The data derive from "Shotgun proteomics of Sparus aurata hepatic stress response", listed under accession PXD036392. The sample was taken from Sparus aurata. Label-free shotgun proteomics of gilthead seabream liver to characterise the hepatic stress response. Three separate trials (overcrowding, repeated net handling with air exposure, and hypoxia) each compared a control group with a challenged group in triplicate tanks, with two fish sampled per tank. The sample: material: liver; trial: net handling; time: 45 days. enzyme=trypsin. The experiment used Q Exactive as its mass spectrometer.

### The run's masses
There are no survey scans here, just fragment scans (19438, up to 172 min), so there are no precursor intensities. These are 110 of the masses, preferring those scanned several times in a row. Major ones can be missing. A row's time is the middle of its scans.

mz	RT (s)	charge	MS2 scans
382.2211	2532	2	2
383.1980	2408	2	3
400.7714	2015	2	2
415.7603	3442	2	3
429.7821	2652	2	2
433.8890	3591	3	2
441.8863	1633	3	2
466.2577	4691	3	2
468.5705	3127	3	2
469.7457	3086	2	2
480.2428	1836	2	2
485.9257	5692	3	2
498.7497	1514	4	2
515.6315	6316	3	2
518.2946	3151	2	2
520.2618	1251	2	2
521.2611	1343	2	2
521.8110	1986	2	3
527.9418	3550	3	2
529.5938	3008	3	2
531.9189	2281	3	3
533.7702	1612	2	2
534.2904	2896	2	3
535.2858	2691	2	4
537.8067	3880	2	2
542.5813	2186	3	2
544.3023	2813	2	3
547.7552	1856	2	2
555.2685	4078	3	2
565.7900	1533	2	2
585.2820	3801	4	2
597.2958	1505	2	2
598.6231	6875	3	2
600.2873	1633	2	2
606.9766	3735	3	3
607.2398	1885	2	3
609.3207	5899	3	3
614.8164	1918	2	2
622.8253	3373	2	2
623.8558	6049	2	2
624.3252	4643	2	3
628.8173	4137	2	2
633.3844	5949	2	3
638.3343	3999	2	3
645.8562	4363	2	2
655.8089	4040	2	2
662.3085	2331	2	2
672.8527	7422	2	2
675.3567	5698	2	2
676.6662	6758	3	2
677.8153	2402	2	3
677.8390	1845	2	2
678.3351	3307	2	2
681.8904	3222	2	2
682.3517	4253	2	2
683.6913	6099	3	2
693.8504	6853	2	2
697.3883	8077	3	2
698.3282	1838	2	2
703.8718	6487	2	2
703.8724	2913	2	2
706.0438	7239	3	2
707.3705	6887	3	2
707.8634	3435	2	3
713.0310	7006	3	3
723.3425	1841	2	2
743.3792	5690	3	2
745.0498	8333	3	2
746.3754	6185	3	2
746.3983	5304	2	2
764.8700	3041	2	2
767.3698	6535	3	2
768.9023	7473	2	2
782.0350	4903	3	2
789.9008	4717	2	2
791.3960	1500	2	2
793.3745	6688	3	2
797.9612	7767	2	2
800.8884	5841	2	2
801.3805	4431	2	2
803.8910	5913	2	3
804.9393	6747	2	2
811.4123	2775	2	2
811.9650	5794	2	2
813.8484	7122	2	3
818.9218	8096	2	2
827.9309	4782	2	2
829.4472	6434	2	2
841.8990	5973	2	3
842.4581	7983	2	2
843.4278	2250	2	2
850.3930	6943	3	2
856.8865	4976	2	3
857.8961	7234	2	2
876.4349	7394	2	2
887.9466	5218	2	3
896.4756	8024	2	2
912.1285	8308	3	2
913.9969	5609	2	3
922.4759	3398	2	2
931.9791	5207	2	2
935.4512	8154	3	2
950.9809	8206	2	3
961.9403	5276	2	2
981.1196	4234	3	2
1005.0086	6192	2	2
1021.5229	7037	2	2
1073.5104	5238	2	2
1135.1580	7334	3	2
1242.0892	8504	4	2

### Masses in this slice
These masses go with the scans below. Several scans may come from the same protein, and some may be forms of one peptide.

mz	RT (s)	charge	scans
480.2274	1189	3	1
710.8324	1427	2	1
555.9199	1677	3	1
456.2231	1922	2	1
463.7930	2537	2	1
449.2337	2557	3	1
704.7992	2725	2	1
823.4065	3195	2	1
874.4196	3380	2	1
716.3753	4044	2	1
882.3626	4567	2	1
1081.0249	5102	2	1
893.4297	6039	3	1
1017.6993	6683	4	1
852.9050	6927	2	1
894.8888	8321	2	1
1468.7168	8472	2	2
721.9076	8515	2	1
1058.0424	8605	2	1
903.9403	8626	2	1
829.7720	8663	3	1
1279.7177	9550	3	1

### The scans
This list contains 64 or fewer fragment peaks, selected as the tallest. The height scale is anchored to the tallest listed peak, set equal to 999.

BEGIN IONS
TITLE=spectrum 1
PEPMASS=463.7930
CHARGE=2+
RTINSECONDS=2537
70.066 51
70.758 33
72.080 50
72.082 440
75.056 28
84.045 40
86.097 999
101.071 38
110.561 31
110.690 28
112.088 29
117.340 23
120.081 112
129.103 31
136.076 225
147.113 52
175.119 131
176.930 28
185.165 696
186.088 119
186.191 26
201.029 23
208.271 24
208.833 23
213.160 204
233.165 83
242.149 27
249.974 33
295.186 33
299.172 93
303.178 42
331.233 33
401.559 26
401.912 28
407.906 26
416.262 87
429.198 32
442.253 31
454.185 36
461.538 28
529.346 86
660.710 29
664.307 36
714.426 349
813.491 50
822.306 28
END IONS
Possible identities:
#1 LVGQIIQR (almost certain, 99%)
Protein: Nucleoside diphosphate kinase (NME4, A0A671W9T0)
Identified fragments: Imm-V 72.082, Imm-Q-NH3 84.045, Imm-L/I 86.097, Imm-Q 101.071, Imm-R-NH3 112.088, y1 175.119, a2 185.165, int(GQ) 186.088, b2 213.160, int(QI) 242.149, int(GQI) 299.172, y2 303.178, y3 416.262, y4 529.346, y6 714.426, y7 813.491

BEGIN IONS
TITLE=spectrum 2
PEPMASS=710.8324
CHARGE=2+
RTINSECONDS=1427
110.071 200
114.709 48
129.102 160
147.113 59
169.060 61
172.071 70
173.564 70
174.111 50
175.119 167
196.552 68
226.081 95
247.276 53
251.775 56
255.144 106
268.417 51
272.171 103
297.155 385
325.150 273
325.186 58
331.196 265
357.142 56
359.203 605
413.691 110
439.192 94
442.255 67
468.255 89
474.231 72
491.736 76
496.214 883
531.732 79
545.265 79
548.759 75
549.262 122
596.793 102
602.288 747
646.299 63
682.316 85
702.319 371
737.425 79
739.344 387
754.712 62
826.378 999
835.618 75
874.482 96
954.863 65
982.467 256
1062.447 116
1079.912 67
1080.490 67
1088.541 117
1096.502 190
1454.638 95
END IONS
Possible identities:
#1 AN(-nh3)GVNGVSHGADSPR (more likely than not, 70%)
Protein: Translocating chain-associated membrane protein (TRAM1L1, A0A671Y989), if the peptide is right
Identified fragments: Imm-H 110.071, b2 169.060, int(NG) 172.071, y1 175.119, b3 226.081, y2-NH3 255.144, y2 272.171, a4 297.155, b4 325.150, y3 359.203, y8++ 413.691, b5 439.192, y4 474.231, y10++ 491.736, b6 496.214, b12++ 531.732, y5 545.265, y11++ 548.759, y6 602.288, b8 682.316, precursor-NH3++ 702.319, y7 739.344, y8 826.378, y10 982.467, b12 1062.447, y11 1096.502

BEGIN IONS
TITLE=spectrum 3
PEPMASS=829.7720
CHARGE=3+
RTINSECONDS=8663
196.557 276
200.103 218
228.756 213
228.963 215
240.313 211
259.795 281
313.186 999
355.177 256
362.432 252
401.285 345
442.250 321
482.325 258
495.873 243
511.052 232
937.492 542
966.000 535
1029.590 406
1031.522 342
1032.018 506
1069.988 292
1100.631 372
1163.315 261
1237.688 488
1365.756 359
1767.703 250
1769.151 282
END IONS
Possible identities:
#1 IAQIMGPPDQAQHAAEIISDLLR (highly likely, 90%)
Protein: Far upstream element (FUSE) binding protein 1 (FUBP1, A0A671VBB2)
Identified fragments: int(AQ) 200.103, b3 313.186, y3 401.285, y17++ 937.492, y18++ 966.000, y9 1029.590, y19++ 1031.522, y19++ isotope 1032.018, y10 1100.631, y11 1237.688, y12 1365.756

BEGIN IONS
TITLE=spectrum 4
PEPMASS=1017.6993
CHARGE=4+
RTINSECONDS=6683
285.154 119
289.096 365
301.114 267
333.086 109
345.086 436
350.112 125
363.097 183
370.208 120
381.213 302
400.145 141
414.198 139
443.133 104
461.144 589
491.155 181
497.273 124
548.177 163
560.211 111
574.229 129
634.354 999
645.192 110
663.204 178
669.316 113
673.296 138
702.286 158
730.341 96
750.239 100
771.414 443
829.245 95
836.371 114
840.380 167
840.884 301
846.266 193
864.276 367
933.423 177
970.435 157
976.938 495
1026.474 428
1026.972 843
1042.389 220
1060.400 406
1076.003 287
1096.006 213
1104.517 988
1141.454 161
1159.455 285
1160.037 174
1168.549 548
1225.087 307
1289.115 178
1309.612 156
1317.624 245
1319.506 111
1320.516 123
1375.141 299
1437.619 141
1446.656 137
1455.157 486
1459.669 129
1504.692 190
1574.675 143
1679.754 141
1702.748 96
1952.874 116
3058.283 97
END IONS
Possible identities:
#1 DSC(cam)QGDSGGPVVC(cam)NGELQGVVSWGYGC(cam)AERDHPGVYAK (almost certain, 99%)
Protein: trypsin (LOC115566653, A0A671WLF8) (or a close relative)
Identified fragments: int(QGV) 285.154, int(C(cam)Q) 289.096, int(QGD) 301.114, b3-H2O 345.086, b3 363.097, y3 381.213, int(NGEL) 414.198, int(C(cam)QGD) 461.144, b4 491.155, b5 548.177, y6 634.354, b6-H2O 645.192, b6 663.204, y13++ 730.341, b7 750.239, y7 771.414, y15++ 840.380, y15++ isotope 840.884, b9-H2O 846.266, b9 864.276, y16++ 933.423, y26+++ 970.435, y17++ 976.938, y18++ 1026.474, y18++ isotope 1026.972, b11-H2O 1042.389, b11 1060.400, y19++ 1076.003, y20-NH3++ 1096.006, y20++ 1104.517, b12-H2O 1141.454, y21-NH3++ 1160.037, y21++ 1168.549, y22++ 1225.087, y24-NH3++ 1309.612, b13 1319.506, b13 isotope 1320.516, y25++ 1375.141, y26-NH3++ 1446.656, y26++ 1455.157, y13 1459.669, y27++ 1504.692, y15 1679.754, y17 1952.874

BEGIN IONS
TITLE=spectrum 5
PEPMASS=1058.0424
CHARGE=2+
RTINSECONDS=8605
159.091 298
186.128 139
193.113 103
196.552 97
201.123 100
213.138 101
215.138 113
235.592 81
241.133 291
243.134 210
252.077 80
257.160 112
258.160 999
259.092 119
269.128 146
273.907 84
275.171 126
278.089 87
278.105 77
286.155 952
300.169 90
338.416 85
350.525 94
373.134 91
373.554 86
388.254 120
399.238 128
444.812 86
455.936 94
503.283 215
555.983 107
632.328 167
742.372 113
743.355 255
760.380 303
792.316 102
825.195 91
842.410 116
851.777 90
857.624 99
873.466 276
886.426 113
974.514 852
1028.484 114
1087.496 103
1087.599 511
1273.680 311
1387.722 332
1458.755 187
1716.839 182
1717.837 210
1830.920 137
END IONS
Possible identities:
#1 WVIEEANWLTLQEDIQK (almost certain, 99%)
Protein: Glycine N-methyltransferase (GNMT, A0A671WPK4)
Identified fragments: Imm-W 159.091, int(LT) 215.138, int(IE) 243.134, y2-H2O 257.160, a2 258.160, int(EE) 259.092, y2 275.171, b2 286.155, int(WL) 300.169, int(QED) 373.134, y3 388.254, b3 399.238, y4 503.283, y5 632.328, y6-H2O 742.372, y6-NH3 743.355, y6 760.380, b7 842.410, y7 873.466, y8 974.514, b8 1028.484, y9 1087.599, y10 1273.680, y11 1387.722, y12 1458.755, y14 1716.839, y14 isotope 1717.837

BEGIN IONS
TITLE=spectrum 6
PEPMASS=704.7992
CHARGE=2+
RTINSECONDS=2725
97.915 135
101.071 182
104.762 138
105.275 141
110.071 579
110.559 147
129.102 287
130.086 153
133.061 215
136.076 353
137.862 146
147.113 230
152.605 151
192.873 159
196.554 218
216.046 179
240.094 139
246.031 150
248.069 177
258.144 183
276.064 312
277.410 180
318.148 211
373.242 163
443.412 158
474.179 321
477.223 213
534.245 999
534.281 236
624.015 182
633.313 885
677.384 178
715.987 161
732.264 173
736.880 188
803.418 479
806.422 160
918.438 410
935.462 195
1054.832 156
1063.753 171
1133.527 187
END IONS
Possible identities:
#1 DC(cam)NTDGLVGAAC(cam)R (almost certain, 99%)
Protein: Complement component C9 (c9, A0A671XHX8)
Identified fragments: a2 248.069, b2 276.064, y4 477.223, y5 534.245, y6 633.313, y8 803.418, y9 918.438, y11 1133.527

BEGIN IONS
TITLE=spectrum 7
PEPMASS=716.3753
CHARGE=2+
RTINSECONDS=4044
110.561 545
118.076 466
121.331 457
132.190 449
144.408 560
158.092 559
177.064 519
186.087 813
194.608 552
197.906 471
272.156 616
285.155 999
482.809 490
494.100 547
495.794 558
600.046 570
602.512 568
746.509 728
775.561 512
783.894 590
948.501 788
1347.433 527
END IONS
Possible identities:
#1 NAVQATELTSLER (highly likely, 90%)
Protein: a variant or close relative of C1q domain-containing protein (A0A671X089)
Identified fragments: a2 158.092, b2 186.087, b3 285.155, y8 948.501

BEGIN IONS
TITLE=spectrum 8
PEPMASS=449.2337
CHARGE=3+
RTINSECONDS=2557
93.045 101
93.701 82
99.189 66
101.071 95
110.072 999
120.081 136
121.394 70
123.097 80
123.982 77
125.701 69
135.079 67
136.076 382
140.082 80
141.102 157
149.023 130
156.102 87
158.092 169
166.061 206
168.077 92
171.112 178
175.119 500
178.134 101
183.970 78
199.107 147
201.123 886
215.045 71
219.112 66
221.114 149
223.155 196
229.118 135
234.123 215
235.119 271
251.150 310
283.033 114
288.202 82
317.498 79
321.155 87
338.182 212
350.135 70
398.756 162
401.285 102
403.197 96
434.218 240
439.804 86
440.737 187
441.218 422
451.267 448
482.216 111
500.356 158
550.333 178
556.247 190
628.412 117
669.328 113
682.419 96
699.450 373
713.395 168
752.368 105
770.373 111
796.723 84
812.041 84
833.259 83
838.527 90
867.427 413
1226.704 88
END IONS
Possible identities:
#1 DLLHPTIDHER (almost certain, 99%)
Protein: 40S ribosomal protein S27 (rps27l, A0A671UH21)
Identified fragments: Imm-H 110.072, y1-NH3 158.092, y1 175.119, a2 201.123, y3++ 221.114, b2 229.118, y7++ 434.218, y3 441.218, y4 556.247, y5 669.328, y6-H2O 752.368, y6 770.373, y7 867.427
Looks chimeric with: TPAQVLIR (2+), giving b2 199.107, y2 288.202, y3 401.285, y4 500.356, y5 628.412, y6 699.450

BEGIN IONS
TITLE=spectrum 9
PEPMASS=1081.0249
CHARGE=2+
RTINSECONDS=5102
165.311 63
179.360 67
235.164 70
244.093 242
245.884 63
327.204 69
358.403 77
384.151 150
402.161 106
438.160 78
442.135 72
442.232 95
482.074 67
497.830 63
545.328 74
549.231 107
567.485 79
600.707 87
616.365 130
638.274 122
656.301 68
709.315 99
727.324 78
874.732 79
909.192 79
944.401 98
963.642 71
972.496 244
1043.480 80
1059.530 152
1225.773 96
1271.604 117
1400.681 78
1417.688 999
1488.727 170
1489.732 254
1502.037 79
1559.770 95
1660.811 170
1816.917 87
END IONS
Possible identities:
#1 NEGTVTAAPNFSPSGDAAVLDK (highly likely, 90%)
Protein: Annexin (ANXA1, A0A671W6F6)
Identified fragments: b2 244.093, b4-H2O 384.151, b4 402.161, y5 545.328, y6 616.365, b8-NH3 727.324, y10 972.496, y11 1059.530, y14 1417.688, y15 1488.727, y15 isotope 1489.732, y16 1559.770, y17 1660.811

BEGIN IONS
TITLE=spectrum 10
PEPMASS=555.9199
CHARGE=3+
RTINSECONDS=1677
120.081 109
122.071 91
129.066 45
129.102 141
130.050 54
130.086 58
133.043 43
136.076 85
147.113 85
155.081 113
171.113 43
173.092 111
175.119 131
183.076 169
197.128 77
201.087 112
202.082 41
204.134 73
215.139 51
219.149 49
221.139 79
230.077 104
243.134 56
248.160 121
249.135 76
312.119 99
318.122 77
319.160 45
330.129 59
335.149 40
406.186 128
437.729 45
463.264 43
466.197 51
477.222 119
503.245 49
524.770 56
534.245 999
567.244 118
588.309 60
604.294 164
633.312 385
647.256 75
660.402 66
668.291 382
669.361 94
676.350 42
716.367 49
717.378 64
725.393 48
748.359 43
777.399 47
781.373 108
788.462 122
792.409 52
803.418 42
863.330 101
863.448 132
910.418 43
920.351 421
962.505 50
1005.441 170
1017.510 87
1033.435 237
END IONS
Relative to scan 6, this peptide measures about 257.15 Da heavier. Recurring here: that scan's y4, y5, y6 and y8.
Possible identities:
#1 TRDC(cam)NTDGLVGAAC(cam)R (almost certain, 99%)
Protein: Complement component C9 (c9, A0A671XHX8)
Identified fragments: Imm-C(cam) 133.043, y1 175.119, y2-NH3 318.122, y2 335.149, y3 406.186, y4 477.222, y5 534.245, y6 633.312, b5 647.256, y8 803.418, b7 863.330, b8 920.351, a9 1005.441, b9 1033.435

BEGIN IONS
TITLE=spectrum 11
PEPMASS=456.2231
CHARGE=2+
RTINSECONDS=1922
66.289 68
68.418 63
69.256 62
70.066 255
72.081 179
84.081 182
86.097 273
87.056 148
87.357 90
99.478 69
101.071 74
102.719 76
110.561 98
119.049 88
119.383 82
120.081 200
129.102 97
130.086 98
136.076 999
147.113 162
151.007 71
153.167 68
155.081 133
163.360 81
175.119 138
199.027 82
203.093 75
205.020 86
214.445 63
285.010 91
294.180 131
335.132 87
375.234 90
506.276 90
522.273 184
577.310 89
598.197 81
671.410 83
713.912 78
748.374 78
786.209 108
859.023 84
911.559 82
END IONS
Possible identities:
#1 YGNAMSIR (almost certain, 99%)
Protein: a variant or close relative of Polyadenylate-binding protein (pabpc1a, A0A671V875)
Identified fragments: Imm-L/I 86.097, Imm-N 87.056, Imm-Y 136.076, y1 175.119, b3 335.132, y3 375.234, y4 506.276, y5 577.310, y7 748.374

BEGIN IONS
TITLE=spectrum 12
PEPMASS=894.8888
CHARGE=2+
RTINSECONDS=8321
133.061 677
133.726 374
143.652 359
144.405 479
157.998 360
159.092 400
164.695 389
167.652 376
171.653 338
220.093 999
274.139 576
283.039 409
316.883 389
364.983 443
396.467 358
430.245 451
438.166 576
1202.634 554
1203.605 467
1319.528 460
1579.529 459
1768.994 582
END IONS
Possible identities:
#1 VC(cam)QYNNWISSVMSSN (about even, 60%)
Protein: trypsin (LOC115578952, A0A671W1D8), if the peptide is right
Identified fragments: y1 133.061, Imm-W 159.092, y2 220.093, int(SSV) 274.139, y4 438.166

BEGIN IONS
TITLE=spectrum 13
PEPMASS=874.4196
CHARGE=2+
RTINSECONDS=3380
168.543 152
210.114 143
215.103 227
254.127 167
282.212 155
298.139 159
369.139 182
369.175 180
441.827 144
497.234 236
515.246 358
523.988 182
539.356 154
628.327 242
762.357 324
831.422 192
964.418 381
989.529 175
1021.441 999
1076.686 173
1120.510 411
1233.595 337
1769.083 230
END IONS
Possible identities:
#1 DVTAGALVGSDGEEQTAK (highly likely, 90%)
Protein: Vitamin K-dependent gamma-carboxylase (GGCX, A1KXW0)
Identified fragments: b2 215.103, b3-H2O 298.139, b4-H2O 369.175, b6-H2O 497.234, b6 515.246, b7 628.327, y7 762.357, y9 964.418, y10 1021.441, y11 1120.510, y12 1233.595

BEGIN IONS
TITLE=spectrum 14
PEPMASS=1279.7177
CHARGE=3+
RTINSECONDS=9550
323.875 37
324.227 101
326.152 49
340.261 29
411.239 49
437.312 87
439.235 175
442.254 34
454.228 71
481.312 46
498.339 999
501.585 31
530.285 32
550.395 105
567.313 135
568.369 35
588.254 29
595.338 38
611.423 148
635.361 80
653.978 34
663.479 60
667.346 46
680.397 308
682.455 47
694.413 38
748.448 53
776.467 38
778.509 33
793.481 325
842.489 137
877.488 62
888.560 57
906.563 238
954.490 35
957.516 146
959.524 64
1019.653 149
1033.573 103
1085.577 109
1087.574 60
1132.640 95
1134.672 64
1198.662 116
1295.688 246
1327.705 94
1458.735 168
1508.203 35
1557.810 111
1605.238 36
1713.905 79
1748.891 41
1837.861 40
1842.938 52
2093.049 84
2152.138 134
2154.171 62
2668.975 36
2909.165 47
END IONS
Possible identities:
#1 DQPIILILLDIPPMLPVLEGVVMELQDC(cam)ALPLLR (almost certain, 99%)
Protein: Malate dehydrogenase (MDH1, A0A671TE49)
Identified fragments: int(PII) 324.227, int(PPM) 326.152, int(IIL) 340.261, int(PIIL) 437.312, int(IPPM) 439.235, b4 454.228, y4-NH3 481.312, y4 498.339, int(PIILI) 550.395, b5 567.313, y5 611.423, int(PPMLPV) 635.361, int(PIILIL) 663.479, b6 680.397, y6 682.455, b7 793.481, y7 842.489, b8-H2O 888.560, b8 906.563, y8 957.516, b9 1019.653, y9 1085.577, b10 1134.672, y10 1198.662, y23++ 1295.688, y11 1327.705, y12 1458.735, y13 1557.810, y15 1713.905, y16 1842.938, y19 2152.138

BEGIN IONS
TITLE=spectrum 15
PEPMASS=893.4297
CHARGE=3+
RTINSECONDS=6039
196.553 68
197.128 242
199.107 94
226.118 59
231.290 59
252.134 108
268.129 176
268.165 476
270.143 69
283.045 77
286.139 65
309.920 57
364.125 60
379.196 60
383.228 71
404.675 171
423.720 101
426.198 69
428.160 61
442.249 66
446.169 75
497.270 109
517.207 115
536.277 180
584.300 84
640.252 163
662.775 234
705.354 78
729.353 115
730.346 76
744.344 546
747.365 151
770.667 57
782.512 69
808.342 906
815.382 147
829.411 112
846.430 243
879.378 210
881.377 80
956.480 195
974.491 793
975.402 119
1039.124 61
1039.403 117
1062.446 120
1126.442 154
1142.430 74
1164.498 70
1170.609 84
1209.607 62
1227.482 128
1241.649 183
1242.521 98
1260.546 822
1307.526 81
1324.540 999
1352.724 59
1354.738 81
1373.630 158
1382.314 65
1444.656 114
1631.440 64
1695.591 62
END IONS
Possible identities:
#1 PATLNSYVQPVALPTSC(cam)APAGTM(ox)C(cam)R (almost certain, 98%)
Protein: trypsin (LOC115566653, A0A671WLF8)
Identified fragments: int(PV) 197.128, int(PT) 199.107, int(QP) 226.118, b3-H2O 252.134, int(PTS-H2O) 268.129, int(PVA) 268.165, b3 270.143, int(PTS) 286.139, b4 383.228, y7++ 404.675, int(PTSC(cam)) 446.169, b5 497.270, int(PTSC(cam)A) 517.207, b6 584.300, y5 640.252, y12++ 662.775, b7-H2O 729.353, b7-NH3 730.346, y7-CH4SO 744.344, b7 747.365, y7 808.342, y8-CH4SO 815.382, b8-NH3 829.411, b8 846.430, y8 879.378, b9-H2O 956.480, b9 974.491, y9 1039.403, y10-CH4SO 1062.446, y10 1126.442, b11 1170.609, y11 1227.482, b12 1241.649, y12-CH4SO 1260.546, y12-NH3 1307.526, y12 1324.540, b13 1354.738, y13-CH4SO 1373.630, y14-CH4SO 1444.656

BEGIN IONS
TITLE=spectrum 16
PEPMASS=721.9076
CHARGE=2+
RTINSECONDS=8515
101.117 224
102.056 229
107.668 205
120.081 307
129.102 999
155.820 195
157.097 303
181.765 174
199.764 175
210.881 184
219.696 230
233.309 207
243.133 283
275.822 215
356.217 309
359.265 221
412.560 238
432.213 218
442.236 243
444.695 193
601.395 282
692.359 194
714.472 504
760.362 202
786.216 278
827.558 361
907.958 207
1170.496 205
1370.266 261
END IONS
Possible identities:
#1 GVDENTIIEILVK (highly likely, 90%)
Protein: Annexin (ANXA1, A0A671W6F6)
Identified fragments: Imm-E 102.056, a2 129.102, b2 157.097, int(IIE) 356.217, y3 359.265, y5 601.395, y6 714.472, y7 827.558

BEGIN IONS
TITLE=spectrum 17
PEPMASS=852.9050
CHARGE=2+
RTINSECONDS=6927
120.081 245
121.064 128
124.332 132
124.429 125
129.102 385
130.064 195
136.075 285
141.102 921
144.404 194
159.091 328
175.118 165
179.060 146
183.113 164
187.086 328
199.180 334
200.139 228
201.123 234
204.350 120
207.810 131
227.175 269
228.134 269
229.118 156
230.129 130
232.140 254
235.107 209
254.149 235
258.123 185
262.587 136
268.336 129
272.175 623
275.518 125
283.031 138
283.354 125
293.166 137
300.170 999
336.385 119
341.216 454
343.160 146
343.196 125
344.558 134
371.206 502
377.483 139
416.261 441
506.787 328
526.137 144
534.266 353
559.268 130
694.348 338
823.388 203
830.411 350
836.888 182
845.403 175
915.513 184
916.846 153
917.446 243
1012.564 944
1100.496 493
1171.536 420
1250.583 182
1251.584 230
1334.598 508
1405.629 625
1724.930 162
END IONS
Possible identities:
#1 LWAYANYEYDALGR (almost certain, 99%)
Protein: Ependymin-1-like (LOC115588969, A0A671XUL0)
Identified fragments: Imm-Y 136.075, Imm-W 159.091, y1 175.118, y2 232.140, a2 272.175, b2 300.170, b3 371.206, y4 416.261, b4 534.266, y6 694.348, y7 823.388, y9 1100.496, y10 1171.536, y11 1334.598, y12 1405.629

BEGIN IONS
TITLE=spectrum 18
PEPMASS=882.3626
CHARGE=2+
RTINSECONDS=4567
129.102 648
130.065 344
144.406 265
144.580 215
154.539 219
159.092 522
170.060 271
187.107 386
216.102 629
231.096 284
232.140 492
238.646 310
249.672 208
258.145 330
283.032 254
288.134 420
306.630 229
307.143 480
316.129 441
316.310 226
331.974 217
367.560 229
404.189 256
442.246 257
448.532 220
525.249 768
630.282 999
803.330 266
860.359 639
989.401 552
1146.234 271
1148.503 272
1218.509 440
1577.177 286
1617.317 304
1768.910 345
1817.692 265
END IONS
Possible identities:
#1 WETETQEGYDAFC(cam)K (almost certain, 99%)
Protein: Fatty acid-binding protein, liver-type (FABP6, A0A0E3EKN4)
Identified fragments: y1-H2O 129.102, Imm-W 159.092, a2 288.134, y2 307.143, b2 316.129, y4 525.249, y7 860.359, y8 989.401, y10 1218.509

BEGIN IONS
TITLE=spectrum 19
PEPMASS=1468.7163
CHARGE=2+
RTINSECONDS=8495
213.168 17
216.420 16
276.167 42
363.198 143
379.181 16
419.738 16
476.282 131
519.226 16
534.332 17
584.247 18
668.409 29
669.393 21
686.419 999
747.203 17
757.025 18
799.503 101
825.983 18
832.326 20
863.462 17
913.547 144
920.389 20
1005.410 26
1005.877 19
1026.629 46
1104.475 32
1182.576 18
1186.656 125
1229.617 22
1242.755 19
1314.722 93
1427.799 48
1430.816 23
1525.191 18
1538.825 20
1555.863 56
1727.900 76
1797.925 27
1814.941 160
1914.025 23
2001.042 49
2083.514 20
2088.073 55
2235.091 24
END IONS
Possible identities:
#1 VSGWGNTM(ox)SSVSGDQLQC(cam)LNIPILSTR (almost certain, 99%)
Protein: a variant or close relative of trypsin (LOC115566653, A0A671WLF8)
Identified fragments: y2 276.167, y3 363.198, y4 476.282, b6-NH3 584.247, y6-H2O 668.409, y6-NH3 669.393, y6 686.419, y7 799.503, b8-NH3 832.326, y8 913.547, b10-H2O 1005.410, y9 1026.629, b11-H2O 1104.475, y10 1186.656, y11 1314.722, y12 1427.799, y13-NH3 1538.825, y13 1555.863, y15 1727.900, y16-NH3 1797.925, y16 1814.941, y17 1914.025, y18 2001.042, y19 2088.073, y20 2235.091

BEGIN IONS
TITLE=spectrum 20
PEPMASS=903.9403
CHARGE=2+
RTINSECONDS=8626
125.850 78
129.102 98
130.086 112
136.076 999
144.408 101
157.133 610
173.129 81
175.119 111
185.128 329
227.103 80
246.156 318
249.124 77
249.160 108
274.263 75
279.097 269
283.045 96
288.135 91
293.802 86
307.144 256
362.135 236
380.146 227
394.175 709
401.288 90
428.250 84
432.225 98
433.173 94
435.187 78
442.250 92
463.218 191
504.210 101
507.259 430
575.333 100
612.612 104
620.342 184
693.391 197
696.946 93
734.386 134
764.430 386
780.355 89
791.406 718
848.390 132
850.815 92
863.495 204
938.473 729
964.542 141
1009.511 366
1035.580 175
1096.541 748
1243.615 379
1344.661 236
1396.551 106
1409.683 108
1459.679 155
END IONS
Possible identities:
#1 ALYDTFSAFGNILSC(cam)K (almost certain, 99%)
Protein: Polyadenylate-binding protein (pabpc1a, A0A671V875)
Identified fragments: y1-H2O 129.102, y1-NH3 130.086, Imm-Y 136.076, a2 157.133, b2 185.128, int(TF) 249.124, int(YD) 279.097, y2 307.144, int(YDT-H2O) 362.135, int(YDT) 380.146, y3 394.175, int(NILS) 428.250, int(FGNI) 432.225, b4 463.218, y4 507.259, y5 620.342, y6 734.386, b7-H2O 780.355, y7 791.406, y8 938.473, y9 1009.511, y10 1096.541, y11 1243.615, y12 1344.661, y13 1459.679

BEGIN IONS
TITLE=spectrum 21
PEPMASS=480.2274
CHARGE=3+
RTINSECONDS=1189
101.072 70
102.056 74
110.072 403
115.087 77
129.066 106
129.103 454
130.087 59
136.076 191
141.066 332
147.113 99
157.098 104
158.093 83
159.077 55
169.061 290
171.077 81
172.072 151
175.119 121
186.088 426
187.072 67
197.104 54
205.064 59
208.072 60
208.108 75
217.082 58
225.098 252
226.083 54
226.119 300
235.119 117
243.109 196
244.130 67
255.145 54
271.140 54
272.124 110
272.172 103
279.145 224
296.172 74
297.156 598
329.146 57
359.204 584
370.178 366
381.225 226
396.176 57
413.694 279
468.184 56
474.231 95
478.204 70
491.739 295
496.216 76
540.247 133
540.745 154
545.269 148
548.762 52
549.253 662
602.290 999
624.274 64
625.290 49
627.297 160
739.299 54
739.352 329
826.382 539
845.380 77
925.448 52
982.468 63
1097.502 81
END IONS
Possible identities:
#1 ANGVN(deam)GVSHGADSPR (almost certain, 99%)
Protein: Translocating chain-associated membrane protein (TRAM1L1, A0A671Y989)
Identified fragments: int(GA-CO) 101.072, Imm-H 110.072, int(GA) 129.066, int(GV-CO) 129.103, int(GV) 157.098, a2 158.093, int(AD-CO) 159.077, b2-NH3 169.061, int(NG) 172.072, y1 175.119, b2 186.088, int(AD) 187.072, b3-H2O 225.098, b3-NH3 226.083, int(GVS-H2O) 226.119, b3 243.109, int(GVS) 244.130, y2-NH3 255.145, int(NGV) 271.140, int(GVN(deam)) 272.124, y2 272.172, int(GVN(deam)G) 329.146, y3 359.204, y7++ 370.178, y8++ 413.694, y4 474.231, y10++ 491.739, b6-H2O 496.216, y11-H2O++ 540.247, y11-H2O++ isotope 540.745, y5 545.269, y11++ 549.253, y6 602.290, b14-NH3++ 624.274, y13++ 627.297, y7 739.352, y8 826.382, y9 925.448, y10 982.468, y11 1097.502

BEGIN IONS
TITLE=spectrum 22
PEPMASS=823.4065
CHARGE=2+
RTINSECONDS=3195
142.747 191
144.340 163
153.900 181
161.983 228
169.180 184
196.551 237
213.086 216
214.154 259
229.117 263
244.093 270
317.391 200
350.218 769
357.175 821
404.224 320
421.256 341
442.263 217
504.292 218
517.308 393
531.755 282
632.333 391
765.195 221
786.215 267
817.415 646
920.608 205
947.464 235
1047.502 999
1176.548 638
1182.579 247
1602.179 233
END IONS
Possible identities:
#1 IDQLETENADLQTR (almost certain, 99%)
Protein: a variant or close relative of C1q domain-containing protein (A0A671X089)
Identified fragments: b2 229.117, int(DQ) 244.093, b3 357.175, y3 404.224, y4 517.308, y5 632.333, y7 817.415, y9 1047.502, y10 1176.548

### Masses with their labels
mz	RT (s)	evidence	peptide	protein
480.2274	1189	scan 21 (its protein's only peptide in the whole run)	ANGVN(deam)GVSHGADSPR	TRAM1L1 (rests on one peptide)
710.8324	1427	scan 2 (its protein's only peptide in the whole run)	AN(-nh3)GVNGVSHGADSPR (uncertain)	TRAM1L1, if the peptide is right (rests on one peptide)
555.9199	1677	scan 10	TRDC(cam)NTDGLVGAAC(cam)R	Complement component C9 (A0A671XHX8)
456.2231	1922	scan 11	YGNAMSIR	a variant or close relative of pabpc1a
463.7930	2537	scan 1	LVGQIIQR	NME4
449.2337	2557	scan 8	DLLHPTIDHER	rps27l
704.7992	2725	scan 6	DC(cam)NTDGLVGAAC(cam)R	Complement component C9 (A0A671XHX8)
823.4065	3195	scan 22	IDQLETENADLQTR	a variant or close relative of C1q domain-containing protein (A0A671X089)
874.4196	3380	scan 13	DVTAGALVGSDGEEQTAK	GGCX
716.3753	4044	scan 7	NAVQATELTSLER	a variant or close relative of C1q domain-containing protein (A0A671X089)
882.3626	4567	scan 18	WETETQEGYDAFC(cam)K	FABP6
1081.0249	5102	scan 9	NEGTVTAAPNFSPSGDAAVLDK	ANXA1
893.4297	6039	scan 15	PATLNSYVQPVALPTSC(cam)APAGTM(ox)C(cam)R	trypsin (A0A671WLF8)
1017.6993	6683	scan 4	DSC(cam)QGDSGGPVVC(cam)NGELQGVVSWGYGC(cam)AERDHPGVYAK	trypsin (A0A671WLF8) (or a close relative)
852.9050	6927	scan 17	LWAYANYEYDALGR	Ependymin-1-like (A0A671XUL0)
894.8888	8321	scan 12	VC(cam)QYNNWISSVMSSN (uncertain)	trypsin (A0A671W1D8), if the peptide is right
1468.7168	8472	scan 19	VSGWGNTM(ox)SSVSGDQLQC(cam)LNIPILSTR	a variant or close relative of trypsin (A0A671WLF8)
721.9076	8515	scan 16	GVDENTIIEILVK	ANXA1
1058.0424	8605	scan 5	WVIEEANWLTLQEDIQK	GNMT
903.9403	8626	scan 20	ALYDTFSAFGNILSC(cam)K	pabpc1a
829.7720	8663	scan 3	IAQIMGPPDQAQHAAEIISDLLR	FUBP1
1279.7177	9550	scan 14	DQPIILILLDIPPMLPVLEGVVMELQDC(cam)ALPLLR	MDH1

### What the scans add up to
- Scans 4, 15 and 19: 3 peptides of trypsin (LOC115566653, A0A671WLF8) or of its close relatives.
- Scans 6 and 10: 2 peptides of Complement component C9 (c9, A0A671XHX8). These scans cover residues 567-581 of its 590 residues.
- Scans 7 and 22: 2 peptides of C1q domain-containing protein (A0A671X089) or of its close relatives.
- Scans 9 and 16: 2 peptides of Annexin (ANXA1, A0A671W6F6). These scans cover residues 58-79 and 85-97 of its 370 residues.
- Scans 11 and 20: 2 peptides of Polyadenylate-binding protein (pabpc1a, A0A671V875) or of its close relatives.